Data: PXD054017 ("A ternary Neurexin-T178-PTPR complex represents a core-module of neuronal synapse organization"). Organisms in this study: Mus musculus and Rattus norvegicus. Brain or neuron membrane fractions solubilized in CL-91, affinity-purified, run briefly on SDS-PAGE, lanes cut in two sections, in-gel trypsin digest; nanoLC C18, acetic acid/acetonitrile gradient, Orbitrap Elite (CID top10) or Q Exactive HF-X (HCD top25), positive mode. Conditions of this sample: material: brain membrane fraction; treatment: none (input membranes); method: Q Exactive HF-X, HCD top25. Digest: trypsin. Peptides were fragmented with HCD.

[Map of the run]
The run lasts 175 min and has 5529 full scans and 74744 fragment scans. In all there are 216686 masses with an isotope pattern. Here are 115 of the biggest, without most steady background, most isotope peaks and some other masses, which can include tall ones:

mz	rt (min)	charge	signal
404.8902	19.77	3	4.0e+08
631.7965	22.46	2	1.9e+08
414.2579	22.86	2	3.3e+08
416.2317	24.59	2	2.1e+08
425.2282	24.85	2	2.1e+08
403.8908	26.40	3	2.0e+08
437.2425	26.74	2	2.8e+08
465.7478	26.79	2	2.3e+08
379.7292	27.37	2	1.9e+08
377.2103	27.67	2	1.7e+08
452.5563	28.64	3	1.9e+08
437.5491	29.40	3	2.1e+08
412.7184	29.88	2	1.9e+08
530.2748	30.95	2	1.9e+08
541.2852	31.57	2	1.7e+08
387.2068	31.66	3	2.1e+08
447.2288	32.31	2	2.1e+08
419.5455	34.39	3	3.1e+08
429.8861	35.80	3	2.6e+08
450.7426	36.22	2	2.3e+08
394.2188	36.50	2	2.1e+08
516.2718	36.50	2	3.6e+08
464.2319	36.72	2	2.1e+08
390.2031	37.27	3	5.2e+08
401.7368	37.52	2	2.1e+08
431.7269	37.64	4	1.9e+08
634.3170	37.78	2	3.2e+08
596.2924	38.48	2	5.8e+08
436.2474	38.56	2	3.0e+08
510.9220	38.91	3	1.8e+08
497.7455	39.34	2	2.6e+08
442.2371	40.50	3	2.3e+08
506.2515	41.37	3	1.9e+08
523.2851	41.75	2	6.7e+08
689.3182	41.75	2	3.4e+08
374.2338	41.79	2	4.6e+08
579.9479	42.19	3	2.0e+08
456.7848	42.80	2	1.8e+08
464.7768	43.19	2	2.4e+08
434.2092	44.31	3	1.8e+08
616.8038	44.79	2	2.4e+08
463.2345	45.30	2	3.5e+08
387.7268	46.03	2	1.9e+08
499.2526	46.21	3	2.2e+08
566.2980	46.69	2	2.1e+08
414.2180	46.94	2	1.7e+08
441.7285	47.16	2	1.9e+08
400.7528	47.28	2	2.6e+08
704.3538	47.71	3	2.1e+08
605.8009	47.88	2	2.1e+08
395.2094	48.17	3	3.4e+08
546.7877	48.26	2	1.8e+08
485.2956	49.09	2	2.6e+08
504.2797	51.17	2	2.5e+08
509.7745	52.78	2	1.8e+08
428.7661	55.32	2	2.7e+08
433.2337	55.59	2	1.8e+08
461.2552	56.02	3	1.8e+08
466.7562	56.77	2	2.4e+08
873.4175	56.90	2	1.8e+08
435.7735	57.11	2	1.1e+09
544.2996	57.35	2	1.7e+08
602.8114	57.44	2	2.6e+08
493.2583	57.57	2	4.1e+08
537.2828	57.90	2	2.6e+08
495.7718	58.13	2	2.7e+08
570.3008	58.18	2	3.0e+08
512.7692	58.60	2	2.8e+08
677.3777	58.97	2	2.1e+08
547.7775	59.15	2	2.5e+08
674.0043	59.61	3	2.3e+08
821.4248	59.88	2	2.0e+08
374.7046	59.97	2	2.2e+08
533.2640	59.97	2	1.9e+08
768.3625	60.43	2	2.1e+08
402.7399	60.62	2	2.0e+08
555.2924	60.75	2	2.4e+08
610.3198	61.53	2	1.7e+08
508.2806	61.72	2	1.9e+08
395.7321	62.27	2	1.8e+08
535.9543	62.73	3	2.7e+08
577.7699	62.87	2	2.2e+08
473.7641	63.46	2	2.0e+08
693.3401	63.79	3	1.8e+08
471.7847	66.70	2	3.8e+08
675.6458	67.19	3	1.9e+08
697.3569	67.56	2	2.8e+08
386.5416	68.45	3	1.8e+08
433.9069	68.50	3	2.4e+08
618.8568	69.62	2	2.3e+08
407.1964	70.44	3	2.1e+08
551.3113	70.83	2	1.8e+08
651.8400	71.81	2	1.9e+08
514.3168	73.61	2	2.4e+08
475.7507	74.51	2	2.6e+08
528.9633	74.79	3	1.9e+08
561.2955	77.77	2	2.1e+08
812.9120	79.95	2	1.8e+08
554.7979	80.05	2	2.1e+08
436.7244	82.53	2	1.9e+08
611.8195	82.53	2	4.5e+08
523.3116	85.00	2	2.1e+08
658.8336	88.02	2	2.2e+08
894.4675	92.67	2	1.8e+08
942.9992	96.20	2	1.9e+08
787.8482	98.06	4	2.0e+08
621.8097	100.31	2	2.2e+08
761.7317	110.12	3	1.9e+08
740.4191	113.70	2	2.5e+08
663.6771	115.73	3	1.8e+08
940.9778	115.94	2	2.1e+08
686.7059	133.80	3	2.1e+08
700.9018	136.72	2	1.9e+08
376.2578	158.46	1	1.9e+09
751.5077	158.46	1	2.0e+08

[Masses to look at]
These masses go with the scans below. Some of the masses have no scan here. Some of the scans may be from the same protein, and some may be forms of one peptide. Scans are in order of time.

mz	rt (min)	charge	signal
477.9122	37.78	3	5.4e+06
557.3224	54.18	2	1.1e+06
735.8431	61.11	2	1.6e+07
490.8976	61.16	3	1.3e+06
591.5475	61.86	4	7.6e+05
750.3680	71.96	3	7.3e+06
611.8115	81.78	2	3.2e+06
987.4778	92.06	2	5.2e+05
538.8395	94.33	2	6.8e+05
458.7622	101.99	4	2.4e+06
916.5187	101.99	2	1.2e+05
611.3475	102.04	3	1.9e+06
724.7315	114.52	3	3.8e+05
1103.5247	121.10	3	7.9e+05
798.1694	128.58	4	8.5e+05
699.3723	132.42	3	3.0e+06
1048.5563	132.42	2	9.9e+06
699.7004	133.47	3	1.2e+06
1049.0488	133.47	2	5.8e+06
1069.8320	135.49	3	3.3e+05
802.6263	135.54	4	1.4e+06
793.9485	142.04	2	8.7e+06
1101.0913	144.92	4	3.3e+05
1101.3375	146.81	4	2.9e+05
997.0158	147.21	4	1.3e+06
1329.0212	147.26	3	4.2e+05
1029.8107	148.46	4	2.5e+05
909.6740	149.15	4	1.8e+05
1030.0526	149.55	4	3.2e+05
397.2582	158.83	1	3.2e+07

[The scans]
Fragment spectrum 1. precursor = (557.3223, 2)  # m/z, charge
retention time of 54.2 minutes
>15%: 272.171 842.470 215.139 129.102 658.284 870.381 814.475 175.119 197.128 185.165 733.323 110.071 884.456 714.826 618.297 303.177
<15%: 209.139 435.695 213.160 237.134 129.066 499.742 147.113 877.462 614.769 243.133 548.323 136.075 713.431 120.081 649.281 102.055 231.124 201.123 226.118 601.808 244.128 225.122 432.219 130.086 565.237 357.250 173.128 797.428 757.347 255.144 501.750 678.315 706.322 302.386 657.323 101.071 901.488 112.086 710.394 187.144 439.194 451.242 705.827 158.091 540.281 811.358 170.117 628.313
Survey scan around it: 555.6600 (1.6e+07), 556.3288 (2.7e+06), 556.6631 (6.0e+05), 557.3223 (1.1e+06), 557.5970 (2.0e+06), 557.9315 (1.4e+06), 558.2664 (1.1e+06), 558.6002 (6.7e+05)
Best match: not identified

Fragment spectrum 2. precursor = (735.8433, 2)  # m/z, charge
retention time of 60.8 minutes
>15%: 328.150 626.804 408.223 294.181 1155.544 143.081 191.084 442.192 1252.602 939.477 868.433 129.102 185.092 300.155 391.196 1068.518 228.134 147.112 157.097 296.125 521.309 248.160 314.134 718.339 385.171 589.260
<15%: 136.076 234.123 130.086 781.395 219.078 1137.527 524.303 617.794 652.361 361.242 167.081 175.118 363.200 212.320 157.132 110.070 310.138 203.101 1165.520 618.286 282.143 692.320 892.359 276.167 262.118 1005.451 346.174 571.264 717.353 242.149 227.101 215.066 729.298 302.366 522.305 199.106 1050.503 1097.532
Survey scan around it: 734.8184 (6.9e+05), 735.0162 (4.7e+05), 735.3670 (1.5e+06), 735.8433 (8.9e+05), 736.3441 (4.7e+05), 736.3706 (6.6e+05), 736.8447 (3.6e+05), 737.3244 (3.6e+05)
Best match: SMPSEASEQYLTK
Assignment confidence: high
Close rivals: none close
Annotation: y1+ 147.112, y2+ 248.160, y3+ 361.242, y4+ 524.303, y5+ 652.361, y6+ 781.395, y6++ 391.196, y7+ 868.433, y8+ 939.477, y9+ 1068.518, y10+ 1155.544, y11+ 1252.602, y11++ 626.804, y12++ 692.320, b2+ 219.078, y1-H2O+ 129.102, y1-NH3+ 130.086, y9-H2O+ 1050.503, y10-H2O+ 1137.527, y11-H2O++ 617.794, y11-NH3++ 618.286, a2+ 191.084, int(PS-CO) 157.097, int(PS-H2O) 167.081, int(PS) 185.092, int(PSE-H2O) 296.125, int(PSE) 314.134, int(PSEA) 385.171, imm. Y 136.076

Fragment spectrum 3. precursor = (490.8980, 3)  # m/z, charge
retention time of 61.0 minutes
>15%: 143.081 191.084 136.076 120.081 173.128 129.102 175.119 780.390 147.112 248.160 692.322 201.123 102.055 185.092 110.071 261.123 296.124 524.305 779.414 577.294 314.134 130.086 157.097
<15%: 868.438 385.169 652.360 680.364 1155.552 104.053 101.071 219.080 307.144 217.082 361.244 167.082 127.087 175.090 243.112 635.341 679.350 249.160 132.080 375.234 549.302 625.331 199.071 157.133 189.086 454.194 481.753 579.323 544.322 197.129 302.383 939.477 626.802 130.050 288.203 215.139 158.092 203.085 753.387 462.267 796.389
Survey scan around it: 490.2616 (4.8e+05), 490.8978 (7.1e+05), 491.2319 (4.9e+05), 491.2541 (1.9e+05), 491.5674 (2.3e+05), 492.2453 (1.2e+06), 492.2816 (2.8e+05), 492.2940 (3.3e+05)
Same neutral mass as scan 2, at another charge and at about the same time. Recurring here: scan 2's y3+, y4+, y5+, y7+, y8+, y10+, y11++ and y12++.
Best match: SMPSEASEQYLTK
Assignment confidence: high
Close rivals: none close
Annotation: y1+ 147.112, y2+ 248.160, y3+ 361.244, y4+ 524.305, y5+ 652.360, y7+ 868.438, y8+ 939.477, y10+ 1155.552, y11++ 626.802, y12++ 692.322, b2+ 219.080, y1-H2O+ 129.102, y1-NH3+ 130.086, y5-NH3+ 635.341, a2+ 191.084, int(PSE-H2O) 296.124, int(PSE) 314.134, int(PSEA) 385.169, imm. Q 101.071, imm. E 102.055, imm. M 104.053, imm. Y 136.076, y2+ M+1 249.160

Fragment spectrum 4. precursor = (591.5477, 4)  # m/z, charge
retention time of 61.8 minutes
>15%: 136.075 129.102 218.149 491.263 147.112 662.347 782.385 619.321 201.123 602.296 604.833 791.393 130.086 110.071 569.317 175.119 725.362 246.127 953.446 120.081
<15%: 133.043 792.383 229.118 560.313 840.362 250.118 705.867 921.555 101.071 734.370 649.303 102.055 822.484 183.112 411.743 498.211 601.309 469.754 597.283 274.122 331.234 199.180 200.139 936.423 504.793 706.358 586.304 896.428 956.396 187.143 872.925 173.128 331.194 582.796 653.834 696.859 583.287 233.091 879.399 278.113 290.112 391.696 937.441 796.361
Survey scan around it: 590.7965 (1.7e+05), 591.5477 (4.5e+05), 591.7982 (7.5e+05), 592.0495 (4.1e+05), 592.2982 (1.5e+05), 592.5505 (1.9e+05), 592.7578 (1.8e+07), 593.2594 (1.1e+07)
Best match: KTLQITHVSEADSGNYQC[Carbamidomethyl]IAK
Assignment confidence: high
Close rivals: none close
Annotation: y1+ 147.112, y2+ 218.149, y3+ 331.234, y4+ 491.263, y5+ 619.321, y6+ 782.385, y6++ 391.696, y7+ 896.428, y8+ 953.446, b7+ 822.484, b7++ 411.743, b8+ 921.555, b9++ 504.793, b10++ 569.317, b11++ 604.833, b12++ 662.347, b13++ 705.867, b14++ 734.370, b15++ 791.393, b16++ 872.925, y1-H2O+ 129.102, y1-NH3+ 130.086, y2-H2O+ 200.139, y2-NH3+ 201.123, y5-NH3+ 602.296, y7-NH3+ 879.399, y8-NH3+ 936.423, b10-H2O++ 560.313, b12-NH3++ 653.834, b13-H2O++ 696.859, b14-H2O++ 725.362, int(C[Carbamidomethyl]I-CO) 246.127, int(NY-CO) 250.118, int(C[Carbamidomethyl]I) 274.122, int(NY) 278.113, imm. Q 101.071, imm. E 102.055, imm. H 110.071, imm. C(cam) 133.043, imm. Y 136.075, b13++ M+1 706.358, y8-NH3+ M+1 937.441

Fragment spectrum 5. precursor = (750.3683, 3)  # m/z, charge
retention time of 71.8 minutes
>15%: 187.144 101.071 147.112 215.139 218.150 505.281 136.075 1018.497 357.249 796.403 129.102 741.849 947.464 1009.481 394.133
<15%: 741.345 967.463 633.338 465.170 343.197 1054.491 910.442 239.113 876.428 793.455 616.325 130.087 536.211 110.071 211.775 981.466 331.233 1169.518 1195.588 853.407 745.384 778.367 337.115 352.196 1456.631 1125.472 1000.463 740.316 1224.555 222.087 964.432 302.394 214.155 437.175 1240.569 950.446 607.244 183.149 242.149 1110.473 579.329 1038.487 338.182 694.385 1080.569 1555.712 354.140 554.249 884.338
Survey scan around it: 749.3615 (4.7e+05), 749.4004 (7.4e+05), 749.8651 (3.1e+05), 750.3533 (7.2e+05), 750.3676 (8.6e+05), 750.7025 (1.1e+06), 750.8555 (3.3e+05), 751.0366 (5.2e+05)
Against scan 4, the neutral mass is about 114.08 Da lighter. Recurring here: that scan's y1+, y2+ and y3+.
Best match: TLQITHVSEADSGNYQC[Propionamide]IAK
Assignment confidence: medium
Close rivals: none close
Annotation: y1+ 147.112, y2+ 218.150, y3+ 331.233, y4+ 505.281, y5+ 633.338, y6+ 796.403, y7+ 910.442, y8+ 967.463, y9+ 1054.491, y10+ 1169.518, y11+ 1240.569, y13+ 1456.631, y14+ 1555.712, y14++ 778.367, b2+ 215.139, b3+ 343.197, b6+ 694.385, b7+ 793.455, b10+ 1080.569, b11+ 1195.588, y1-H2O+ 129.102, y1-NH3+ 130.087, y8-NH3+ 950.446, y18-NH3++ 1009.481, a2+ 187.144, int(LQ-CO) 214.155, int(TH) 239.113, int(LQ) 242.149, int(THV) 338.182, int(ITH) 352.196, imm. Q 101.071, imm. H 110.071, imm. Y 136.075

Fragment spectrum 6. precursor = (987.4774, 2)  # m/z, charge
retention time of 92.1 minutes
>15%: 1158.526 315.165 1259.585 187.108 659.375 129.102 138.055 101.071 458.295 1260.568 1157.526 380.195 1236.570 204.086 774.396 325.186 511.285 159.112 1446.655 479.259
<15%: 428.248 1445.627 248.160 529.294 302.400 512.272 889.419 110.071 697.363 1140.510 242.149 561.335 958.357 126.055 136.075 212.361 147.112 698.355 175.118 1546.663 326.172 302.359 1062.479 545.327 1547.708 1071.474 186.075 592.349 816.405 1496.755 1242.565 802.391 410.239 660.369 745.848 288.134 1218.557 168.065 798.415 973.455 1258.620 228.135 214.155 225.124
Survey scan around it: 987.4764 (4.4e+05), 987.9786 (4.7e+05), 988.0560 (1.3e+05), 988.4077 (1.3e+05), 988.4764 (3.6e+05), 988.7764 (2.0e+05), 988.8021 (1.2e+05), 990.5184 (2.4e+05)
Best match: SVQLTWTPGDDN[Deamidated]NSPITK
Assignment confidence: medium
Close rivals: SVQLTWTPGDDNN[Deamidated]SPITK, very low
Annotation for the leading candidate: y1+ 147.112, y2+ 248.160, y4+ 458.295, y5+ 545.327, y6+ 659.375, y7+ 774.396, y8+ 889.419, y11+ 1158.526, y12+ 1259.585, y13+ 1445.627, b2+ 187.108, b3+ 315.165, b4+ 428.248, b5+ 529.294, b7+ 816.405, y1-H2O+ 129.102, y11-H2O+ 1140.510, y12-NH3+ 1242.565, b4-H2O+ 410.239, b5-H2O+ 511.285, b5-NH3+ 512.272, b6-H2O+ 697.363, b6-NH3+ 698.355, b7-H2O+ 798.415, a2+ 159.112, int(QL-CO) 214.155, int(VQ) 228.135, int(QL) 242.149, int(TW) 288.134, imm. Q 101.071, y6+ M+1 660.369, y12+ M+1 1260.568

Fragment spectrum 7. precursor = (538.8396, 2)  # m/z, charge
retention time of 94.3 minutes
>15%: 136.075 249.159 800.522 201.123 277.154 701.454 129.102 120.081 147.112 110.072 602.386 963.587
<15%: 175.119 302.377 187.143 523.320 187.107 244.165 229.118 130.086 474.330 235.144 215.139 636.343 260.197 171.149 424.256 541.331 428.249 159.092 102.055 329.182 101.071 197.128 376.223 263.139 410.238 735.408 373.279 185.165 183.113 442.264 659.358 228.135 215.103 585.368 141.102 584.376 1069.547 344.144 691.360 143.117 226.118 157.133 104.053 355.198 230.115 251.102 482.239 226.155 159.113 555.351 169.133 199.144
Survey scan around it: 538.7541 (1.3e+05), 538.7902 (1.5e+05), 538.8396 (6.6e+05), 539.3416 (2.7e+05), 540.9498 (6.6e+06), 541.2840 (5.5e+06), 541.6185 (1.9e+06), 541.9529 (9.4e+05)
Best match: LYVVQTLIK
Assignment confidence: high
Close rivals: none close
Annotation: y1+ 147.112, y2+ 260.197, y3+ 373.279, y4+ 474.330, y5+ 602.386, y6+ 701.454, y7+ 800.522, y8+ 963.587, b2+ 277.154, b3+ 376.223, y1-H2O+ 129.102, y1-NH3+ 130.086, y5-H2O+ 584.376, a2+ 249.159, int(VV-CO) 171.149, int(TL-CO) 187.143, int(TL-H2O) 197.128, int(VV) 199.144, int(TL) 215.139, int(VQ) 228.135, int(QT) 230.115, int(YV-CO) 235.144, int(YV) 263.139, int(VQT) 329.182, int(VVQT) 428.249, int(VQTL) 442.264, imm. Q 101.071, imm. Y 136.075

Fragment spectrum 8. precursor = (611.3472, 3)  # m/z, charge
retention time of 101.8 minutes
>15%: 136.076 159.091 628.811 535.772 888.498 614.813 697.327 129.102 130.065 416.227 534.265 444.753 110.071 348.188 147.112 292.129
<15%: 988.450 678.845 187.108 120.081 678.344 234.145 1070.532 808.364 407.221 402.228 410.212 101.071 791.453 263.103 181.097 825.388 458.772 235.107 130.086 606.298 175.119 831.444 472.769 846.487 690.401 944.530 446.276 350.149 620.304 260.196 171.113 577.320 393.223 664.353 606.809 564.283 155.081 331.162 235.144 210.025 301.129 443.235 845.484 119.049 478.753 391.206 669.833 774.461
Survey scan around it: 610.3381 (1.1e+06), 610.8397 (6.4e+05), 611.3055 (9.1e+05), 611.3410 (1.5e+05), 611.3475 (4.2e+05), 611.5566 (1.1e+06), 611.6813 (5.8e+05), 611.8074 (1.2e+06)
Best match: VKHDHTLIPTIMWLK
Assignment confidence: high
Close rivals: none close
Annotation: y1+ 147.112, y2+ 260.196, y3+ 446.276, y4+ 577.320, y5+ 690.401, y6+ 791.453, y7+ 888.498, y7++ 444.753, b7+ 831.444, b7++ 416.227, b8+ 944.530, b8++ 472.769, y1-H2O+ 129.102, y1-NH3+ 130.086, b7-H2O++ 407.221, int(PTIM) 443.235, imm. H 110.071, imm. W 159.091
Probably co-isolated: GPVHLVHSENWVVYQYWNSK [z=4] - b2+ 155.081, y2+ 234.145, y3+ 348.188, b4+ 391.206, y4+ 534.265, y5+ 697.327, y6+ 825.388, y7+ 988.450, b10+ 1070.532

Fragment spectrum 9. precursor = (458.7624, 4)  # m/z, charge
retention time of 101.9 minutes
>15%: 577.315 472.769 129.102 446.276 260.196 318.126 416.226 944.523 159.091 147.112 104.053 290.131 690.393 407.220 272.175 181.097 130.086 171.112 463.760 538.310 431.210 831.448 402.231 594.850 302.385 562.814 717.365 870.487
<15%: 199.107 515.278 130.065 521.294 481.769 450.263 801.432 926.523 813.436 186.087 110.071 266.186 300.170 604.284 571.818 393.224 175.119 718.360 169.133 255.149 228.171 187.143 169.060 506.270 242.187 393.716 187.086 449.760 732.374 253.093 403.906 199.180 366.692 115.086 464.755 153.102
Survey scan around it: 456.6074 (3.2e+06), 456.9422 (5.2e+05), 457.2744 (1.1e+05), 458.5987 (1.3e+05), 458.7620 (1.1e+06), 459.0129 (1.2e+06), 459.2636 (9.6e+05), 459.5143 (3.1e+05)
Same neutral mass as scan 8, in a different charge state and at about the same time. Recurring here: scan 8's b7++, b8+, b8++, y1+, y2+, y3+, y4+ and y5+.
Best match: VKHDHTLIPTIMWLK
Assignment confidence: high
Close rivals: none close
Annotation: y1+ 147.112, y2+ 260.196, y3+ 446.276, y4+ 577.315, y5+ 690.393, b2+ 228.171, b6+ 718.360, b7+ 831.448, b7++ 416.226, b8+ 944.523, b8++ 472.769, b9++ 521.294, b10++ 571.818, y1-H2O+ 129.102, y1-NH3+ 130.086, y2-H2O+ 242.187, y7-H2O+ 870.487, b7-H2O+ 813.436, b7-H2O++ 407.220, b8-H2O+ 926.523, b8-H2O++ 463.760, b10-H2O++ 562.814, int(PT-CO) 171.112, int(PT-H2O) 181.097, int(PT) 199.107, int(HD) 253.093, int(WL-CO) 272.175, int(MW-CO) 290.131, int(WL) 300.170, int(MW) 318.126, int(IMW) 431.210, imm. M 104.053, imm. H 110.071, imm. W 159.091

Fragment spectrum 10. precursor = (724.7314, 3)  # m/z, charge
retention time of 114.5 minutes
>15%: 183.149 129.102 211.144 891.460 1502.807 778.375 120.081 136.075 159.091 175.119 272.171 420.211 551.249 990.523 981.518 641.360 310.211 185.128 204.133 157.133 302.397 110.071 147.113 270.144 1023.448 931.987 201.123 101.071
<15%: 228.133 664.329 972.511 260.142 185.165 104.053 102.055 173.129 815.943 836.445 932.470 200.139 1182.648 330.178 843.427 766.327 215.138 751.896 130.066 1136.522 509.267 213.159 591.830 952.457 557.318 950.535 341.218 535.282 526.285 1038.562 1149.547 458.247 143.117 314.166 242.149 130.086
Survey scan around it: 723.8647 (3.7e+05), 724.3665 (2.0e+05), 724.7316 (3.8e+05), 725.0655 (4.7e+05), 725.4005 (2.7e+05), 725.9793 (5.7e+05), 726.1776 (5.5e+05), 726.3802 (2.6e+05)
Best match: PLVTMKPGSGTLVINIMSEGK
Assignment confidence: high
Close rivals: none close
Annotation: y1+ 147.113, y2+ 204.133, y4+ 420.211, y5+ 551.249, y6+ 664.329, y7+ 778.375, y8+ 891.460, y9+ 990.523, y15+ 1502.807, y15++ 751.896, y16++ 815.943, y18++ 931.987, y19++ 981.518, b2+ 211.144, b3+ 310.211, b11++ 535.282, b12+ 1182.648, b12++ 591.830, b13++ 641.360, y1-H2O+ 129.102, y1-NH3+ 130.086, y9-H2O+ 972.511, b11-H2O++ 526.285, a2+ 183.149, int(VT-CO) 173.129, int(LV-CO) 185.165, int(IN-CO) 200.139, int(VT) 201.123, int(LV) 213.159, int(TL) 215.138, int(IN) 228.133, int(MK) 260.142, int(INI) 341.218, int(TMKP) 458.247, imm. E 102.055, imm. M 104.053

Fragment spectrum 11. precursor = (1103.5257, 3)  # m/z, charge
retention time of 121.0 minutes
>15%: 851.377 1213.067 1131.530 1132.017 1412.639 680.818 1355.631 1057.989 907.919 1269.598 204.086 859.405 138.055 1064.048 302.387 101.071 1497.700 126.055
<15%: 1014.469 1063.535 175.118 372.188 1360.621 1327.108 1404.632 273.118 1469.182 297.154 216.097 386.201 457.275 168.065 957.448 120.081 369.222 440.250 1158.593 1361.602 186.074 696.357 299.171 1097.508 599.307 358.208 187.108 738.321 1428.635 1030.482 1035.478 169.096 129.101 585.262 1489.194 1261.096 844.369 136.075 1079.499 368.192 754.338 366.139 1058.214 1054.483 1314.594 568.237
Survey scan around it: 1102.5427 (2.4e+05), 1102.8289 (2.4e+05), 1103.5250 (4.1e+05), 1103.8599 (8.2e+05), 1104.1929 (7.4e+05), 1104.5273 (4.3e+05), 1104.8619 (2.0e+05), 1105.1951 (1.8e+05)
Best match: VSQGLNGDLYFSNVLPEDTREDYIC[Propionamide]YAR
Assignment confidence: medium
Close rivals: none close
Annotation: y1+ 175.118, y5+ 696.357, y6+ 859.405, y10+ 1360.621, y10++ 680.818, y11++ 738.321, y13++ 851.377, y14++ 907.919, y15++ 957.448, y16++ 1014.469, y17++ 1057.989, y18++ 1131.530, y19++ 1213.067, y20++ 1269.598, y21++ 1327.108, y22++ 1355.631, y23++ 1412.639, y24++ 1469.182, y25++ 1497.700, b2+ 187.108, b4+ 372.188, b6+ 599.307, y20-NH3++ 1261.096, y25-NH3++ 1489.194, b2-H2O+ 169.096, b3-H2O+ 297.154, b8-NH3+ 754.338, b10-NH3+ 1030.482, parent-H2O+++ 1097.508, int(SQ) 216.097, int(SQG) 273.118, int(QGL) 299.171, int(SQGL) 386.201, imm. Q 101.071, imm. F 120.081, imm. Y 136.075, y18++ M+1 1132.017, y10+ M+1 1361.602

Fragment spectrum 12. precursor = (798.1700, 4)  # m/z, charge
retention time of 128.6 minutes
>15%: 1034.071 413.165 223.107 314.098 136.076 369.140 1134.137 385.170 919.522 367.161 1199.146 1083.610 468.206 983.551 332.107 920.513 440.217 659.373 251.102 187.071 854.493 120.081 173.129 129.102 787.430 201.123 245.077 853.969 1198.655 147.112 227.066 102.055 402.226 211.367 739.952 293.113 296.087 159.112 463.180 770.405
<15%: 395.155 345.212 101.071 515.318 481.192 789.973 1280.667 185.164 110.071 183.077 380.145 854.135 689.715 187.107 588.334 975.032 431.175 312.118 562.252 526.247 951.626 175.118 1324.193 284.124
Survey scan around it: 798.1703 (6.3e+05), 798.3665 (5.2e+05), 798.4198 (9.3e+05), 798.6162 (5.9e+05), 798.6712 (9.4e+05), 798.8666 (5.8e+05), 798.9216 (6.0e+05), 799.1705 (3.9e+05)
Best match: EDSVLSYETVTQMEVHYARPIIILGPTK
Assignment confidence: high
Close rivals: none close
Annotation: y1+ 147.112, y3+ 345.212, y4+ 402.226, y5+ 515.318, y9+ 951.626, y13++ 739.952, y16++ 919.522, y17++ 983.551, y18++ 1034.071, y18+++ 689.715, y19++ 1083.610, y20++ 1134.137, y21++ 1198.655, y24+++ 920.513, b2+ 245.077, b3+ 332.107, b4+ 431.175, y1-H2O+ 129.102, y17-NH3++ 975.032, b2-H2O+ 227.066, b3-H2O+ 314.098, b4-H2O+ 413.165, b5-H2O+ 526.247, a1+ 102.055, int(SV-CO) 159.112, int(LS-CO) 173.129, int(SV) 187.107, int(LS) 201.123, int(SY-CO) 223.107, int(SY) 251.102, int(YE) 293.113, int(SYE) 380.145, int(SYET) 481.192, imm. Q 101.071, imm. H 110.071, imm. Y 136.076, y21++ M+1 1199.146

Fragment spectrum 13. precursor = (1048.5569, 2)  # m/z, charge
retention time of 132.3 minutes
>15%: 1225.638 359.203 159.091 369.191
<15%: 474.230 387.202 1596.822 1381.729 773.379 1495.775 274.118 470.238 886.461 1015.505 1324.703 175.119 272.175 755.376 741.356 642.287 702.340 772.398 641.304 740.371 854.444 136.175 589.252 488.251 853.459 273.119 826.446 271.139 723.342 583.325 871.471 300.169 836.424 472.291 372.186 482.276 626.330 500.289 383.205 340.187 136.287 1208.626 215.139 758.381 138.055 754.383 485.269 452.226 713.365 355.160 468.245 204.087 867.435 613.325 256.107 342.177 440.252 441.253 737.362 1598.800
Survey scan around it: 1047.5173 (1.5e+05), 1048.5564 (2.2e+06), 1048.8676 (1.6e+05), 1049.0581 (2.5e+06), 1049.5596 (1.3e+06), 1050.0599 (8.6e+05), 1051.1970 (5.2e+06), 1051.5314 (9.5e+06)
Best match: ISWLTNGVPIEIALDDPSR
Assignment confidence: high
Close rivals: none close
Annotation: y1+ 175.119, y3+ 359.203, y4+ 474.230, y5+ 589.252, y6+ 702.340, y7+ 773.379, y8+ 886.461, y9+ 1015.505, y11+ 1225.638, y11++ 613.325, y12+ 1324.703, y13+ 1381.729, y14+ 1495.775, y15+ 1596.822, b3+ 387.202, b4+ 500.289, b7+ 772.398, b8+ 871.471, y3-NH3+ 342.177, b3-H2O+ 369.191, b4-H2O+ 482.276, b5-H2O+ 583.325, b7-H2O+ 754.383, b7-NH3+ 755.376, b8-H2O+ 853.459, b8-NH3+ 854.444, a4+ 472.291, int(LT) 215.139, int(SW-H2O) 256.107, int(NGV) 271.139, int(WL-CO) 272.175, int(TNG) 273.119, int(SW) 274.118, int(WL) 300.169, int(PIE) 340.187, int(TNGV) 372.186, int(SWLT) 488.251, imm. W 159.091

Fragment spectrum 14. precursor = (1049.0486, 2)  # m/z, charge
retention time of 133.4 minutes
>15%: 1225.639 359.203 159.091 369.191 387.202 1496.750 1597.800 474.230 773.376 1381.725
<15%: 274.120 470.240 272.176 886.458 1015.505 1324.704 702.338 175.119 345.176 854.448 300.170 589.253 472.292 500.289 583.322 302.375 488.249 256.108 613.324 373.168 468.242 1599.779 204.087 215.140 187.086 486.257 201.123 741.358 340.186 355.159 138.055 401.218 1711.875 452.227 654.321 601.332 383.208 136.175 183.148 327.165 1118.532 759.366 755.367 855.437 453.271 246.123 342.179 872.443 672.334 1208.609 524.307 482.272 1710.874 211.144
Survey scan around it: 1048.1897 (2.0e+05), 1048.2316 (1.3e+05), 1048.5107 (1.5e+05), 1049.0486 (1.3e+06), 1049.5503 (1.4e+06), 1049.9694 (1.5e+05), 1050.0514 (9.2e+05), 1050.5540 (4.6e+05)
Relative to scan 13, this peptide measures about 0.98 Da heavier. The peaks in common include that scan's y4+, y5+, y6+, y8+, y9+, y11+, y11++ and y13+. Shifted by that mass: scan 13's b7+ to 773.376, b8+ to 872.443, y14+ to 1496.750, y15+ to 1597.800.
Best match: ISWLTN[Deamidated]GVPIEIALDDPSR
Assignment confidence: high
Close rivals: none close
Annotation: y1+ 175.119, y3+ 359.203, y4+ 474.230, y5+ 589.253, y6+ 702.338, y8+ 886.458, y9+ 1015.505, y11+ 1225.639, y11++ 613.324, y13+ 1381.725, y14+ 1496.750, y15+ 1597.800, y16+ 1710.874, b2+ 201.123, b3+ 387.202, b4+ 500.289, b5+ 601.332, b7+ 773.376, b8+ 872.443, b12+ 1324.704, y3-NH3+ 342.179, y11-NH3+ 1208.609, b3-H2O+ 369.191, b4-H2O+ 482.272, b5-H2O+ 583.322, b7-H2O+ 755.367, b8-H2O+ 854.448, a4+ 472.292, int(PI-CO) 183.148, int(PI) 211.144, int(LT) 215.140, int(SW-CO) 246.123, int(SW-H2O) 256.108, int(WL-CO) 272.176, int(SW) 274.120, int(WL) 300.170, int(PIE) 340.186, int(TN[Deamidated]GV) 373.168, int(WLT-H2O) 383.208, int(WLT) 401.218, int(PIEI) 453.271, int(SWLT) 488.249, int(PIEIA) 524.307, imm. W 159.091, b8-H2O+ M+1 855.437, y16+ M+1 1711.875

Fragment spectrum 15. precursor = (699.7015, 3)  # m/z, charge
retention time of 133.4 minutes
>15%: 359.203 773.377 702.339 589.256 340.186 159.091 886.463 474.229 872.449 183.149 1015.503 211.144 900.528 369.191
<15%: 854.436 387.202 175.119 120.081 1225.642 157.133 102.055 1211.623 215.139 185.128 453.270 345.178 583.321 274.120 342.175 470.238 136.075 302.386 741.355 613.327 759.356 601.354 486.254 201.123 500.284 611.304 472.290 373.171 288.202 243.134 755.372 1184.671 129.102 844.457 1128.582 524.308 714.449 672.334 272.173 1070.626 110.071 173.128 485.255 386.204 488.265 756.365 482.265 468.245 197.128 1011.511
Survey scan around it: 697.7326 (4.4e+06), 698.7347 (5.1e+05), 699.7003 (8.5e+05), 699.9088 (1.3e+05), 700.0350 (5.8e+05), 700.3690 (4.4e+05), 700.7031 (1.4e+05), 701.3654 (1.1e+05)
Same neutral mass as scan 14, in a different charge state and at about the same time. Recurring here: that scan's y3+, y4+, y5+, y6+, y8+, y9+, y11+ and y11++.
Best match: ISWLTN[Deamidated]GVPIEIALDDPSR
Assignment confidence: fairly high
Close rivals: none close
Annotation: y1+ 175.119, y3+ 359.203, y4+ 474.229, y5+ 589.256, y6+ 702.339, y8+ 886.463, y9+ 1015.503, y10+ 1128.582, y11+ 1225.642, y11++ 613.327, b2+ 201.123, b3+ 387.202, b4+ 500.284, b7+ 773.377, b8+ 872.449, b11+ 1211.623, y3-NH3+ 342.175, b3-H2O+ 369.191, b5-H2O+ 583.321, b7-H2O+ 755.372, b8-H2O+ 854.436, a2+ 173.128, a4+ 472.290, a8+ 844.457, int(IA-CO) 157.133, int(PI-CO) 183.149, int(IA) 185.128, int(VP) 197.128, int(PI) 211.144, int(LT) 215.139, int(IE) 243.134, int(SW) 274.120, int(PIE) 340.186, int(TN[Deamidated]GV) 373.171, int(PIEI) 453.270, int(PIEIA) 524.308, imm. E 102.055, imm. W 159.091, b7-H2O+ M+1 756.365

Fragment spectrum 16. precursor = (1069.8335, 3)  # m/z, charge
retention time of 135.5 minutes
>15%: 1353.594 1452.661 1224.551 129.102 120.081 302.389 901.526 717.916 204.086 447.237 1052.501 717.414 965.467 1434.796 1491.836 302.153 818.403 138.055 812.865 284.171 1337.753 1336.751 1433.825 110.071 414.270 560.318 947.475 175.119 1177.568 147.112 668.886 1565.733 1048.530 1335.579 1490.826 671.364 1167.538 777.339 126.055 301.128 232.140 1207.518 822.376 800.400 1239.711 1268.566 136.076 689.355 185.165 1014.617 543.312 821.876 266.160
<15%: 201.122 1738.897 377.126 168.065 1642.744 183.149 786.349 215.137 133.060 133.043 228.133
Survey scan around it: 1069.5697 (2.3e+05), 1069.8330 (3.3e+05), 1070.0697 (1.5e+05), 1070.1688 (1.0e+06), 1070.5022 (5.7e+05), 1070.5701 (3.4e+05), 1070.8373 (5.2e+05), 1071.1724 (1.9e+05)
Best match: ATKLEQEFTEC[Carbamidomethyl]FSAIVEGDSFEEIYHK
Assignment confidence: high
Close rivals: none close
Annotation: y1+ 147.112, y2+ 284.171, y3+ 447.237, y4+ 560.318, y5+ 689.355, y6+ 818.403, y7+ 965.467, y8+ 1052.501, y9+ 1167.538, y10+ 1224.551, y11+ 1353.594, y12+ 1452.661, y13+ 1565.733, b4+ 414.270, b5+ 543.312, b6+ 671.364, b7+ 800.400, b8+ 947.475, b9+ 1048.530, b10+ 1177.568, b13++ 786.349, b14+ 1642.744, b14++ 821.876, y1-H2O+ 129.102, y2-H2O+ 266.160, y10-NH3+ 1207.518, y11-H2O+ 1335.579, b13-H2O++ 777.339, b14-H2O++ 812.865, int(YH) 301.128, imm. H 110.071, imm. F 120.081, imm. C(cam) 133.043, imm. Y 136.076, b14++ M+1 822.376

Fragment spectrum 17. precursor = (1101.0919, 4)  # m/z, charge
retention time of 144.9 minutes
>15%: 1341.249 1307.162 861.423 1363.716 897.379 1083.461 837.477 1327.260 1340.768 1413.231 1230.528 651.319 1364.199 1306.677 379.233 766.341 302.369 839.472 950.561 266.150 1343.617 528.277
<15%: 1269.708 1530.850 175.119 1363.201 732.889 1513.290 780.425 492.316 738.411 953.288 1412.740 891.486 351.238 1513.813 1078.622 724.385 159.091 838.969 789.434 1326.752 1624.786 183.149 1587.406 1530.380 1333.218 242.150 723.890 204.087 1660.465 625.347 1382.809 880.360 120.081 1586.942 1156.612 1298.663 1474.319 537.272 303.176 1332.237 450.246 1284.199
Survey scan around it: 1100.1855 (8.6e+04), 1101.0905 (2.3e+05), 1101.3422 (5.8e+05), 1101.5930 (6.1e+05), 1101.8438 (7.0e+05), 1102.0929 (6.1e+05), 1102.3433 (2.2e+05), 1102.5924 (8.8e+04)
Best match: ERLEPIVLQNGQSLVLPC[Carbamidomethyl]RPPIGLPPAIIFWMDNSFQR
Assignment confidence: high
Close rivals: none close
Annotation: y1+ 175.119, y2+ 303.176, y3+ 450.246, y4+ 537.272, y5+ 651.319, y6+ 766.341, y7+ 897.379, y8+ 1083.461, y9+ 1230.528, y10+ 1343.617, y13+ 1624.786, y14++ 861.423, y22++ 1306.677, y23++ 1363.201, y24++ 1412.740, b4+ 528.277, b6+ 738.411, b7+ 837.477, b8+ 950.561, b9+ 1078.622, b13++ 732.889, b14++ 789.434, b15++ 838.969, b23++ 1284.199, y7-NH3+ 880.360, b13-H2O++ 723.890, b13-NH3++ 724.385, b14-H2O++ 780.425, b24-NH3++ 1332.237, int(LQ) 242.150, int(PPA) 266.150, int(LPPA) 379.233, int(PPAII) 492.316, imm. F 120.081, imm. W 159.091, b15++ M+1 839.472, y22++ M+1 1307.162, y23++ M+1 1363.716, y23++ M+2 1364.199, y24++ M+1 1413.231

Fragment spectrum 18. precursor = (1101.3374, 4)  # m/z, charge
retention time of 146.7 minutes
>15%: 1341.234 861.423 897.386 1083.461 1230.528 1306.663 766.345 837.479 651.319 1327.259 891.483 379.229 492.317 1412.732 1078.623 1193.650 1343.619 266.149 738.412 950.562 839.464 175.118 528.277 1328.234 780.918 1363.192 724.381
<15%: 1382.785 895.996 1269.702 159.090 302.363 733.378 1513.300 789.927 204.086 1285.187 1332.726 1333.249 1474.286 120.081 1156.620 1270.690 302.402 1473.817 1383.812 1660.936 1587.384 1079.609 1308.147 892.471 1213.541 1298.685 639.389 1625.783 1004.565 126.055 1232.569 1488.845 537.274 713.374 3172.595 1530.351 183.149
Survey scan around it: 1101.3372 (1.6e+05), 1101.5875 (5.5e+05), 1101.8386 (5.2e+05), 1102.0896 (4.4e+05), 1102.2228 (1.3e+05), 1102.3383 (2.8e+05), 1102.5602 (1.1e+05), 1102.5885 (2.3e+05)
Compared with scan 17, the neutral mass is about 0.98 Da heavier. Recurring here: scan 17's y7+, y8+, y9+, y10+, y14++, y22++, y23++ and y24++. Moved by the same mass, divided by the ion's charge: that scan's b13++ to 733.378, b14++ to 789.927, b15++ to 839.464.
Best match: ERLEPIVLQN[Deamidated]GQSLVLPC[Carbamidomethyl]RPPIGLPPAIIFWMDNSFQR
Assignment confidence: fairly high
Close rivals: ERLEPIVLQ[Deamidated]NGQSLVLPC[Carbamidomethyl]RPPIGLPPAIIFWMDNSFQR, very low
Annotation for the leading candidate: y1+ 175.118, y4+ 537.274, y5+ 651.319, y6+ 766.345, y7+ 897.386, y8+ 1083.461, y9+ 1230.528, y10+ 1343.619, y14++ 861.423, y22++ 1306.663, y23++ 1363.192, y24++ 1412.732, b4+ 528.277, b6+ 738.412, b7+ 837.479, b8+ 950.562, b9+ 1078.623, b10+ 1193.650, b13++ 733.378, b14++ 789.927, b15++ 839.464, b16++ 895.996, b24++ 1341.234, b27++ 1473.817, b28++ 1530.351, b13-H2O++ 724.381, b14-H2O++ 780.918, b24-NH3++ 1332.726, int(PPA) 266.149, int(LPPA) 379.229, int(PPAII) 492.317, int(PPAIIF) 639.389, imm. F 120.081, imm. W 159.090, b9+ M+1 1079.609, b24-NH3++ M+1 1333.249

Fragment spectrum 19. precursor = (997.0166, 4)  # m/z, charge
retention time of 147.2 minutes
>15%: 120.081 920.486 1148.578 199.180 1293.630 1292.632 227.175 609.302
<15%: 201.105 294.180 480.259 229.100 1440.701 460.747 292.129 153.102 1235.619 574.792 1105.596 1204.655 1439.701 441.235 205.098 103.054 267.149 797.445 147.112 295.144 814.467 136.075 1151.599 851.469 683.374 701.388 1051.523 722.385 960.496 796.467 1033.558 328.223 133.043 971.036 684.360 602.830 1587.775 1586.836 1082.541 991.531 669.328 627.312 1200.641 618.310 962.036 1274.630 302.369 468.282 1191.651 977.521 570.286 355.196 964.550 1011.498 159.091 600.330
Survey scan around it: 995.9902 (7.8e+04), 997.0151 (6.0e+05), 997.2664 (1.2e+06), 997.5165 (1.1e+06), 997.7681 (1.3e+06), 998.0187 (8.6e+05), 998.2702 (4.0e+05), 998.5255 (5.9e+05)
Best match: ILTSANTLYQVIANRPALLDC[Carbamidomethyl]AFFGSPMPTIEWFK
Assignment confidence: high
Close rivals: none close
Annotation: y1+ 147.112, y2+ 294.180, y3+ 480.259, y4+ 609.302, y5+ 722.385, y7+ 920.486, y7++ 460.747, y8+ 1051.523, y9+ 1148.578, y9++ 574.792, y10+ 1235.619, y10++ 618.310, y11+ 1292.632, y12+ 1439.701, b2+ 227.175, b3+ 328.223, b6+ 600.330, b7+ 701.388, b8+ 814.467, b9+ 977.521, b10+ 1105.596, b11+ 1204.655, y11-H2O+ 1274.630, b5-H2O+ 468.282, b7-H2O+ 683.374, b7-NH3+ 684.360, b8-NH3+ 797.445, b9-NH3+ 960.496, b18-NH3++ 962.036, a2+ 199.180, int(PM-CO) 201.105, int(FG) 205.098, int(PM) 229.100, int(FF-CO) 267.149, int(YQ) 292.129, int(FF) 295.144, int(PTIE) 441.235, int(PTIEW) 627.312, int(PMPTIE) 669.328, imm. F 120.081, imm. C(cam) 133.043, imm. Y 136.075, imm. W 159.091, y11+ M+1 1293.630, y12+ M+1 1440.701

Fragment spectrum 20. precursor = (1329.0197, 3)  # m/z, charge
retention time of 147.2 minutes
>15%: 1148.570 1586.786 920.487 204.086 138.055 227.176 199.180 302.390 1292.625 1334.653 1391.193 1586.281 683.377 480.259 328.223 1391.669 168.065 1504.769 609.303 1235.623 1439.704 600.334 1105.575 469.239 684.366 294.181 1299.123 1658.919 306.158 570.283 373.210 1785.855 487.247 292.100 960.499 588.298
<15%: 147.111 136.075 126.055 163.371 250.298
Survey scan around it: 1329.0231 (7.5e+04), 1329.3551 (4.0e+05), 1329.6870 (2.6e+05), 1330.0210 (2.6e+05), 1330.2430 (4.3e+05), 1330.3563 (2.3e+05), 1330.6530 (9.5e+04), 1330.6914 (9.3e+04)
Same neutral mass as scan 19, in a different charge state and at about the same time. Recurring here: scan 19's y2+, y3+, y4+, y7+, y9+, y10+, y11+ and y12+.
Best match: ILTSANTLYQVIANRPALLDC[Carbamidomethyl]AFFGSPMPTIEWFK
Assignment confidence: high
Close rivals: none close
Annotation: y1+ 147.111, y2+ 294.181, y3+ 480.259, y4+ 609.303, y7+ 920.487, y9+ 1148.570, y10+ 1235.623, y11+ 1292.625, y12+ 1439.704, y13+ 1586.786, y22++ 1299.123, y23++ 1334.653, y24++ 1391.193, y26++ 1504.769, y27++ 1586.281, y31++ 1785.855, b2+ 227.176, b3+ 328.223, b6+ 600.334, b10+ 1105.575, b15+ 1658.919, b7-H2O+ 683.377, b7-NH3+ 684.366, b9-NH3+ 960.499, a2+ 199.180, int(LTSA) 373.210, imm. Y 136.075

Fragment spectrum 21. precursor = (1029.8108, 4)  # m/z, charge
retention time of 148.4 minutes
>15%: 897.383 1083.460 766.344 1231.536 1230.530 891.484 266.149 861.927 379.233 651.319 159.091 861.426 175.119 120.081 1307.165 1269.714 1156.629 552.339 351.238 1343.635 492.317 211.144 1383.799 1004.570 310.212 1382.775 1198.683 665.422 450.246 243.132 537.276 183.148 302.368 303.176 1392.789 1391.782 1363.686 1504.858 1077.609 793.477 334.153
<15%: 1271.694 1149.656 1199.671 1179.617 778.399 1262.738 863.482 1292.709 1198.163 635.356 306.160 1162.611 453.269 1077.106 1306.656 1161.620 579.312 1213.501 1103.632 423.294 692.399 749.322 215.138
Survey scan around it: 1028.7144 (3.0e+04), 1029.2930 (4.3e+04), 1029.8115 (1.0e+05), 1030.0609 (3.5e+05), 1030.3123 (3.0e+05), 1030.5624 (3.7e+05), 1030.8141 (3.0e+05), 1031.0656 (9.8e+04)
Relative to scan 17, this peptide measures about 285.12 Da lighter. Recurring here: scan 17's y5+, y6+, y7+, y8+, y9+, y10+, y14++ and y22++. Shifted by that mass: scan 17's b7+ to 552.339 (b5+ here), b8+ to 665.422 (b6+ here).
Best match: LEPIVLQNGQSLVLPC[Carbamidomethyl]RPPIGLPPAIIFWMDNSFQR
Assignment confidence: fairly high
Close rivals: none close
Annotation: y1+ 175.119, y2+ 303.176, y3+ 450.246, y4+ 537.276, y5+ 651.319, y6+ 766.344, y7+ 897.383, y8+ 1083.460, y9+ 1230.530, y10+ 1343.635, y14++ 861.426, y22++ 1306.656, b2+ 243.132, b4+ 453.269, b5+ 552.339, b6+ 665.422, b7+ 793.477, b11+ 1179.617, b12+ 1292.709, b13+ 1391.782, b14+ 1504.858, b22++ 1198.163, y6-NH3+ 749.322, y9-NH3+ 1213.501, b11-H2O+ 1161.620, b11-NH3+ 1162.611, a2+ 215.138, int(PI-CO) 183.148, int(PI) 211.144, int(PPA) 266.149, int(FW-CO) 306.160, int(PIV) 310.212, int(FW) 334.153, int(LPPA) 379.233, int(PIVL) 423.294, int(PPAII) 492.317, imm. F 120.081, imm. W 159.091, y14++ M+1 861.927, b22++ M+1 1198.683, y9+ M+1 1231.536, b13+ M+1 1392.789

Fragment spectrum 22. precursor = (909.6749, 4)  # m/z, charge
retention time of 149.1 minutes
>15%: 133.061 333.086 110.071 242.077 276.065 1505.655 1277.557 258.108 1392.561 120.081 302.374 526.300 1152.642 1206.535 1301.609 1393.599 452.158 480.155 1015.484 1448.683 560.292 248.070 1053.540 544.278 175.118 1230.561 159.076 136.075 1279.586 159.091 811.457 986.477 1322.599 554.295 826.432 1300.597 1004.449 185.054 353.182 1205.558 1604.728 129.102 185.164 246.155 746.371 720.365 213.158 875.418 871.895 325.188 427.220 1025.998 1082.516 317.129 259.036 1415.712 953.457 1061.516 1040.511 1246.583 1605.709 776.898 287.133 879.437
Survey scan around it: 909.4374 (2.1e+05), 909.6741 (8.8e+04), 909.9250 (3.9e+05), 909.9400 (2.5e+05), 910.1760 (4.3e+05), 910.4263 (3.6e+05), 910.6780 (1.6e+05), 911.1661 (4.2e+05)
Best match: DC[Carbamidomethyl]GFLSQALSFHFGDVLHVIDASDEEWWQAR
Assignment confidence: high
Close rivals: none close
Annotation: y1+ 175.118, y2+ 246.155, y4+ 560.292, y5+ 746.371, y6+ 875.418, y7+ 1004.449, y9+ 1206.535, y10+ 1277.557, y11+ 1392.561, y12+ 1505.655, y13+ 1604.728, y20++ 1205.558, y22++ 1322.599, b2+ 276.065, b3+ 333.086, b4+ 480.155, y17-H2O++ 1025.998, a2+ 248.070, a4+ 452.158, int(AS) 159.076, int(VL-CO) 185.164, int(VL) 213.158, int(SQA) 287.133, imm. H 110.071, imm. F 120.081, imm. W 159.091, y13+ M+1 1605.709

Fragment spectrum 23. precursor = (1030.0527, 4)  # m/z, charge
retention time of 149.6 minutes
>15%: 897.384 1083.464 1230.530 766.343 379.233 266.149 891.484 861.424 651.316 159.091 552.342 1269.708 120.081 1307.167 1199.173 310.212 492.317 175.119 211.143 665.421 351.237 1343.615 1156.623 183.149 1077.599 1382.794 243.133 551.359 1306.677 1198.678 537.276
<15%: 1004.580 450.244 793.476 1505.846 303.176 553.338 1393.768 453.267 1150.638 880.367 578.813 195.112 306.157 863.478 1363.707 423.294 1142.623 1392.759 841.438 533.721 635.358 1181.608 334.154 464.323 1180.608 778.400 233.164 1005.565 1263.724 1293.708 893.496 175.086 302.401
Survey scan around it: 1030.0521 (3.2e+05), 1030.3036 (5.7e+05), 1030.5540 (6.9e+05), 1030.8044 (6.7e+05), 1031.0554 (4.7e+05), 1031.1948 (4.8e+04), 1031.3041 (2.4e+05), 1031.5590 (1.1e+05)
Against scan 21, the neutral mass is about 0.97 Da heavier. Shared peaks include that scan's y5+, y6+, y7+, y8+, y9+, y10+, y14++ and y22++. Moved by the same mass: that scan's b11+ to 1180.608, b13+ to 1392.759, b14+ to 1505.846.
Best match: LEPIVLQN[Deamidated]GQSLVLPC[Carbamidomethyl]RPPIGLPPAIIFWMDNSFQR
Assignment confidence: fairly high
Close rivals: LEPIVLQNGQ[Deamidated]SLVLPC[Carbamidomethyl]RPPIGLPPAIIFWMDNSFQR, very low
Annotation for the leading candidate: y1+ 175.119, y2+ 303.176, y3+ 450.244, y4+ 537.276, y5+ 651.316, y6+ 766.343, y7+ 897.384, y8+ 1083.464, y9+ 1230.530, y10+ 1343.615, y14++ 861.424, y22++ 1306.677, b2+ 243.133, b4+ 453.267, b5+ 552.342, b6+ 665.421, b7+ 793.476, b11+ 1180.608, b12+ 1293.708, b13+ 1392.759, b14+ 1505.846, b22++ 1198.678, y7-NH3+ 880.367, y8-NH3++ 533.721, b8-NH3+ 891.484, int(PI-CO) 183.149, int(PP) 195.112, int(PI) 211.143, int(PPA) 266.149, int(FW-CO) 306.157, int(PIV) 310.212, int(FW) 334.154, int(LPPA) 379.233, int(PIVL) 423.294, int(PPAII) 492.317, int(PIVLQ) 551.359, imm. F 120.081, imm. W 159.091, b5+ M+1 553.338, b11+ M+1 1181.608, b22++ M+1 1199.173, y22++ M+1 1307.167, b13+ M+1 1393.768

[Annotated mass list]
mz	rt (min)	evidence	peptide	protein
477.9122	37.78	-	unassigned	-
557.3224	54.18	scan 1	unassigned	-
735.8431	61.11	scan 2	SMPSEASEQYLTK	Nrcam
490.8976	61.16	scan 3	SMPSEASEQYLTK	Nrcam
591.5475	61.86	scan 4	KTLQITHVSEADSGNYQC[Carbamidomethyl]IAK	Nrcam
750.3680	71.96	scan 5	TLQITHVSEADSGNYQC[Propionamide]IAK (uncertain)	Nrcam, if the peptide is right
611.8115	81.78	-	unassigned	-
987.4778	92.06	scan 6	SVQLTWTPGDDN[Deamidated]NSPITK (site uncertain)	Nrcam
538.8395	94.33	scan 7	LYVVQTLIK	Lrrc8d
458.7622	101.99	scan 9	VKHDHTLIPTIMWLK	Nrcam
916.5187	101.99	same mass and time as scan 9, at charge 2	VKHDHTLIPTIMWLK	Nrcam
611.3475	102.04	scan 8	VKHDHTLIPTIMWLK	Nrcam
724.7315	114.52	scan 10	PLVTMKPGSGTLVINIMSEGK	Nrcam
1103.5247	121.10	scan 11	VSQGLNGDLYFSNVLPEDTREDYIC[Propionamide]YAR (uncertain)	Nrcam, if the peptide is right
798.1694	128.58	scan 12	EDSVLSYETVTQMEVHYARPIIILGPTK	Dlg4
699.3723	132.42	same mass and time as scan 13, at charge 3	ISWLTNGVPIEIALDDPSR	Nrcam
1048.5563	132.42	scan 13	ISWLTNGVPIEIALDDPSR	Nrcam
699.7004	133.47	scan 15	ISWLTN[Deamidated]GVPIEIALDDPSR	Nrcam
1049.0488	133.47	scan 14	ISWLTN[Deamidated]GVPIEIALDDPSR	Nrcam
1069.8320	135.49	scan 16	ATKLEQEFTEC[Carbamidomethyl]FSAIVEGDSFEEIYHK	Dlg4
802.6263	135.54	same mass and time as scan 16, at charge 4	ATKLEQEFTEC[Carbamidomethyl]FSAIVEGDSFEEIYHK	Dlg4
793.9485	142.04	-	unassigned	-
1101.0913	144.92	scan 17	ERLEPIVLQNGQSLVLPC[Carbamidomethyl]RPPIGLPPAIIFWMDNSFQR	Nrcam
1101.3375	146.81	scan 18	ERLEPIVLQN[Deamidated]GQSLVLPC[Carbamidomethyl]RPPIGLPPAIIFWMDNSFQR (site uncertain)	Nrcam
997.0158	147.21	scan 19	ILTSANTLYQVIANRPALLDC[Carbamidomethyl]AFFGSPMPTIEWFK	Nrcam
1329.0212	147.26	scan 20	ILTSANTLYQVIANRPALLDC[Carbamidomethyl]AFFGSPMPTIEWFK	Nrcam
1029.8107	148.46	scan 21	LEPIVLQNGQSLVLPC[Carbamidomethyl]RPPIGLPPAIIFWMDNSFQR	Nrcam
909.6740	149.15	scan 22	DC[Carbamidomethyl]GFLSQALSFHFGDVLHVIDASDEEWWQAR	Dlg4
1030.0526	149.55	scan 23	LEPIVLQN[Deamidated]GQSLVLPC[Carbamidomethyl]RPPIGLPPAIIFWMDNSFQR (site uncertain)	Nrcam
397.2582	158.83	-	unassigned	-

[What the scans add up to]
- Scans 2, 3, 4, 6, 8, 9, 10, 13, 14, 15, 17, 18, 19, 20, 21 and 23: 9 peptides of Neuronal cell adhesion molecule (Nrcam, Q810U4). These scans cover residues 87-107, 144-181, 317-337, 386-404, 450-484, 563-577, 656-673 and 724-736 of its 1256 residues. Scans 5 and 11 may belong here too.
- Scans 12, 16 and 22: 3 peptides of Disks large homolog 4 (Dlg4, Q62108). These scans cover residues 444-474, 517-544 and 677-703 of its 724 residues.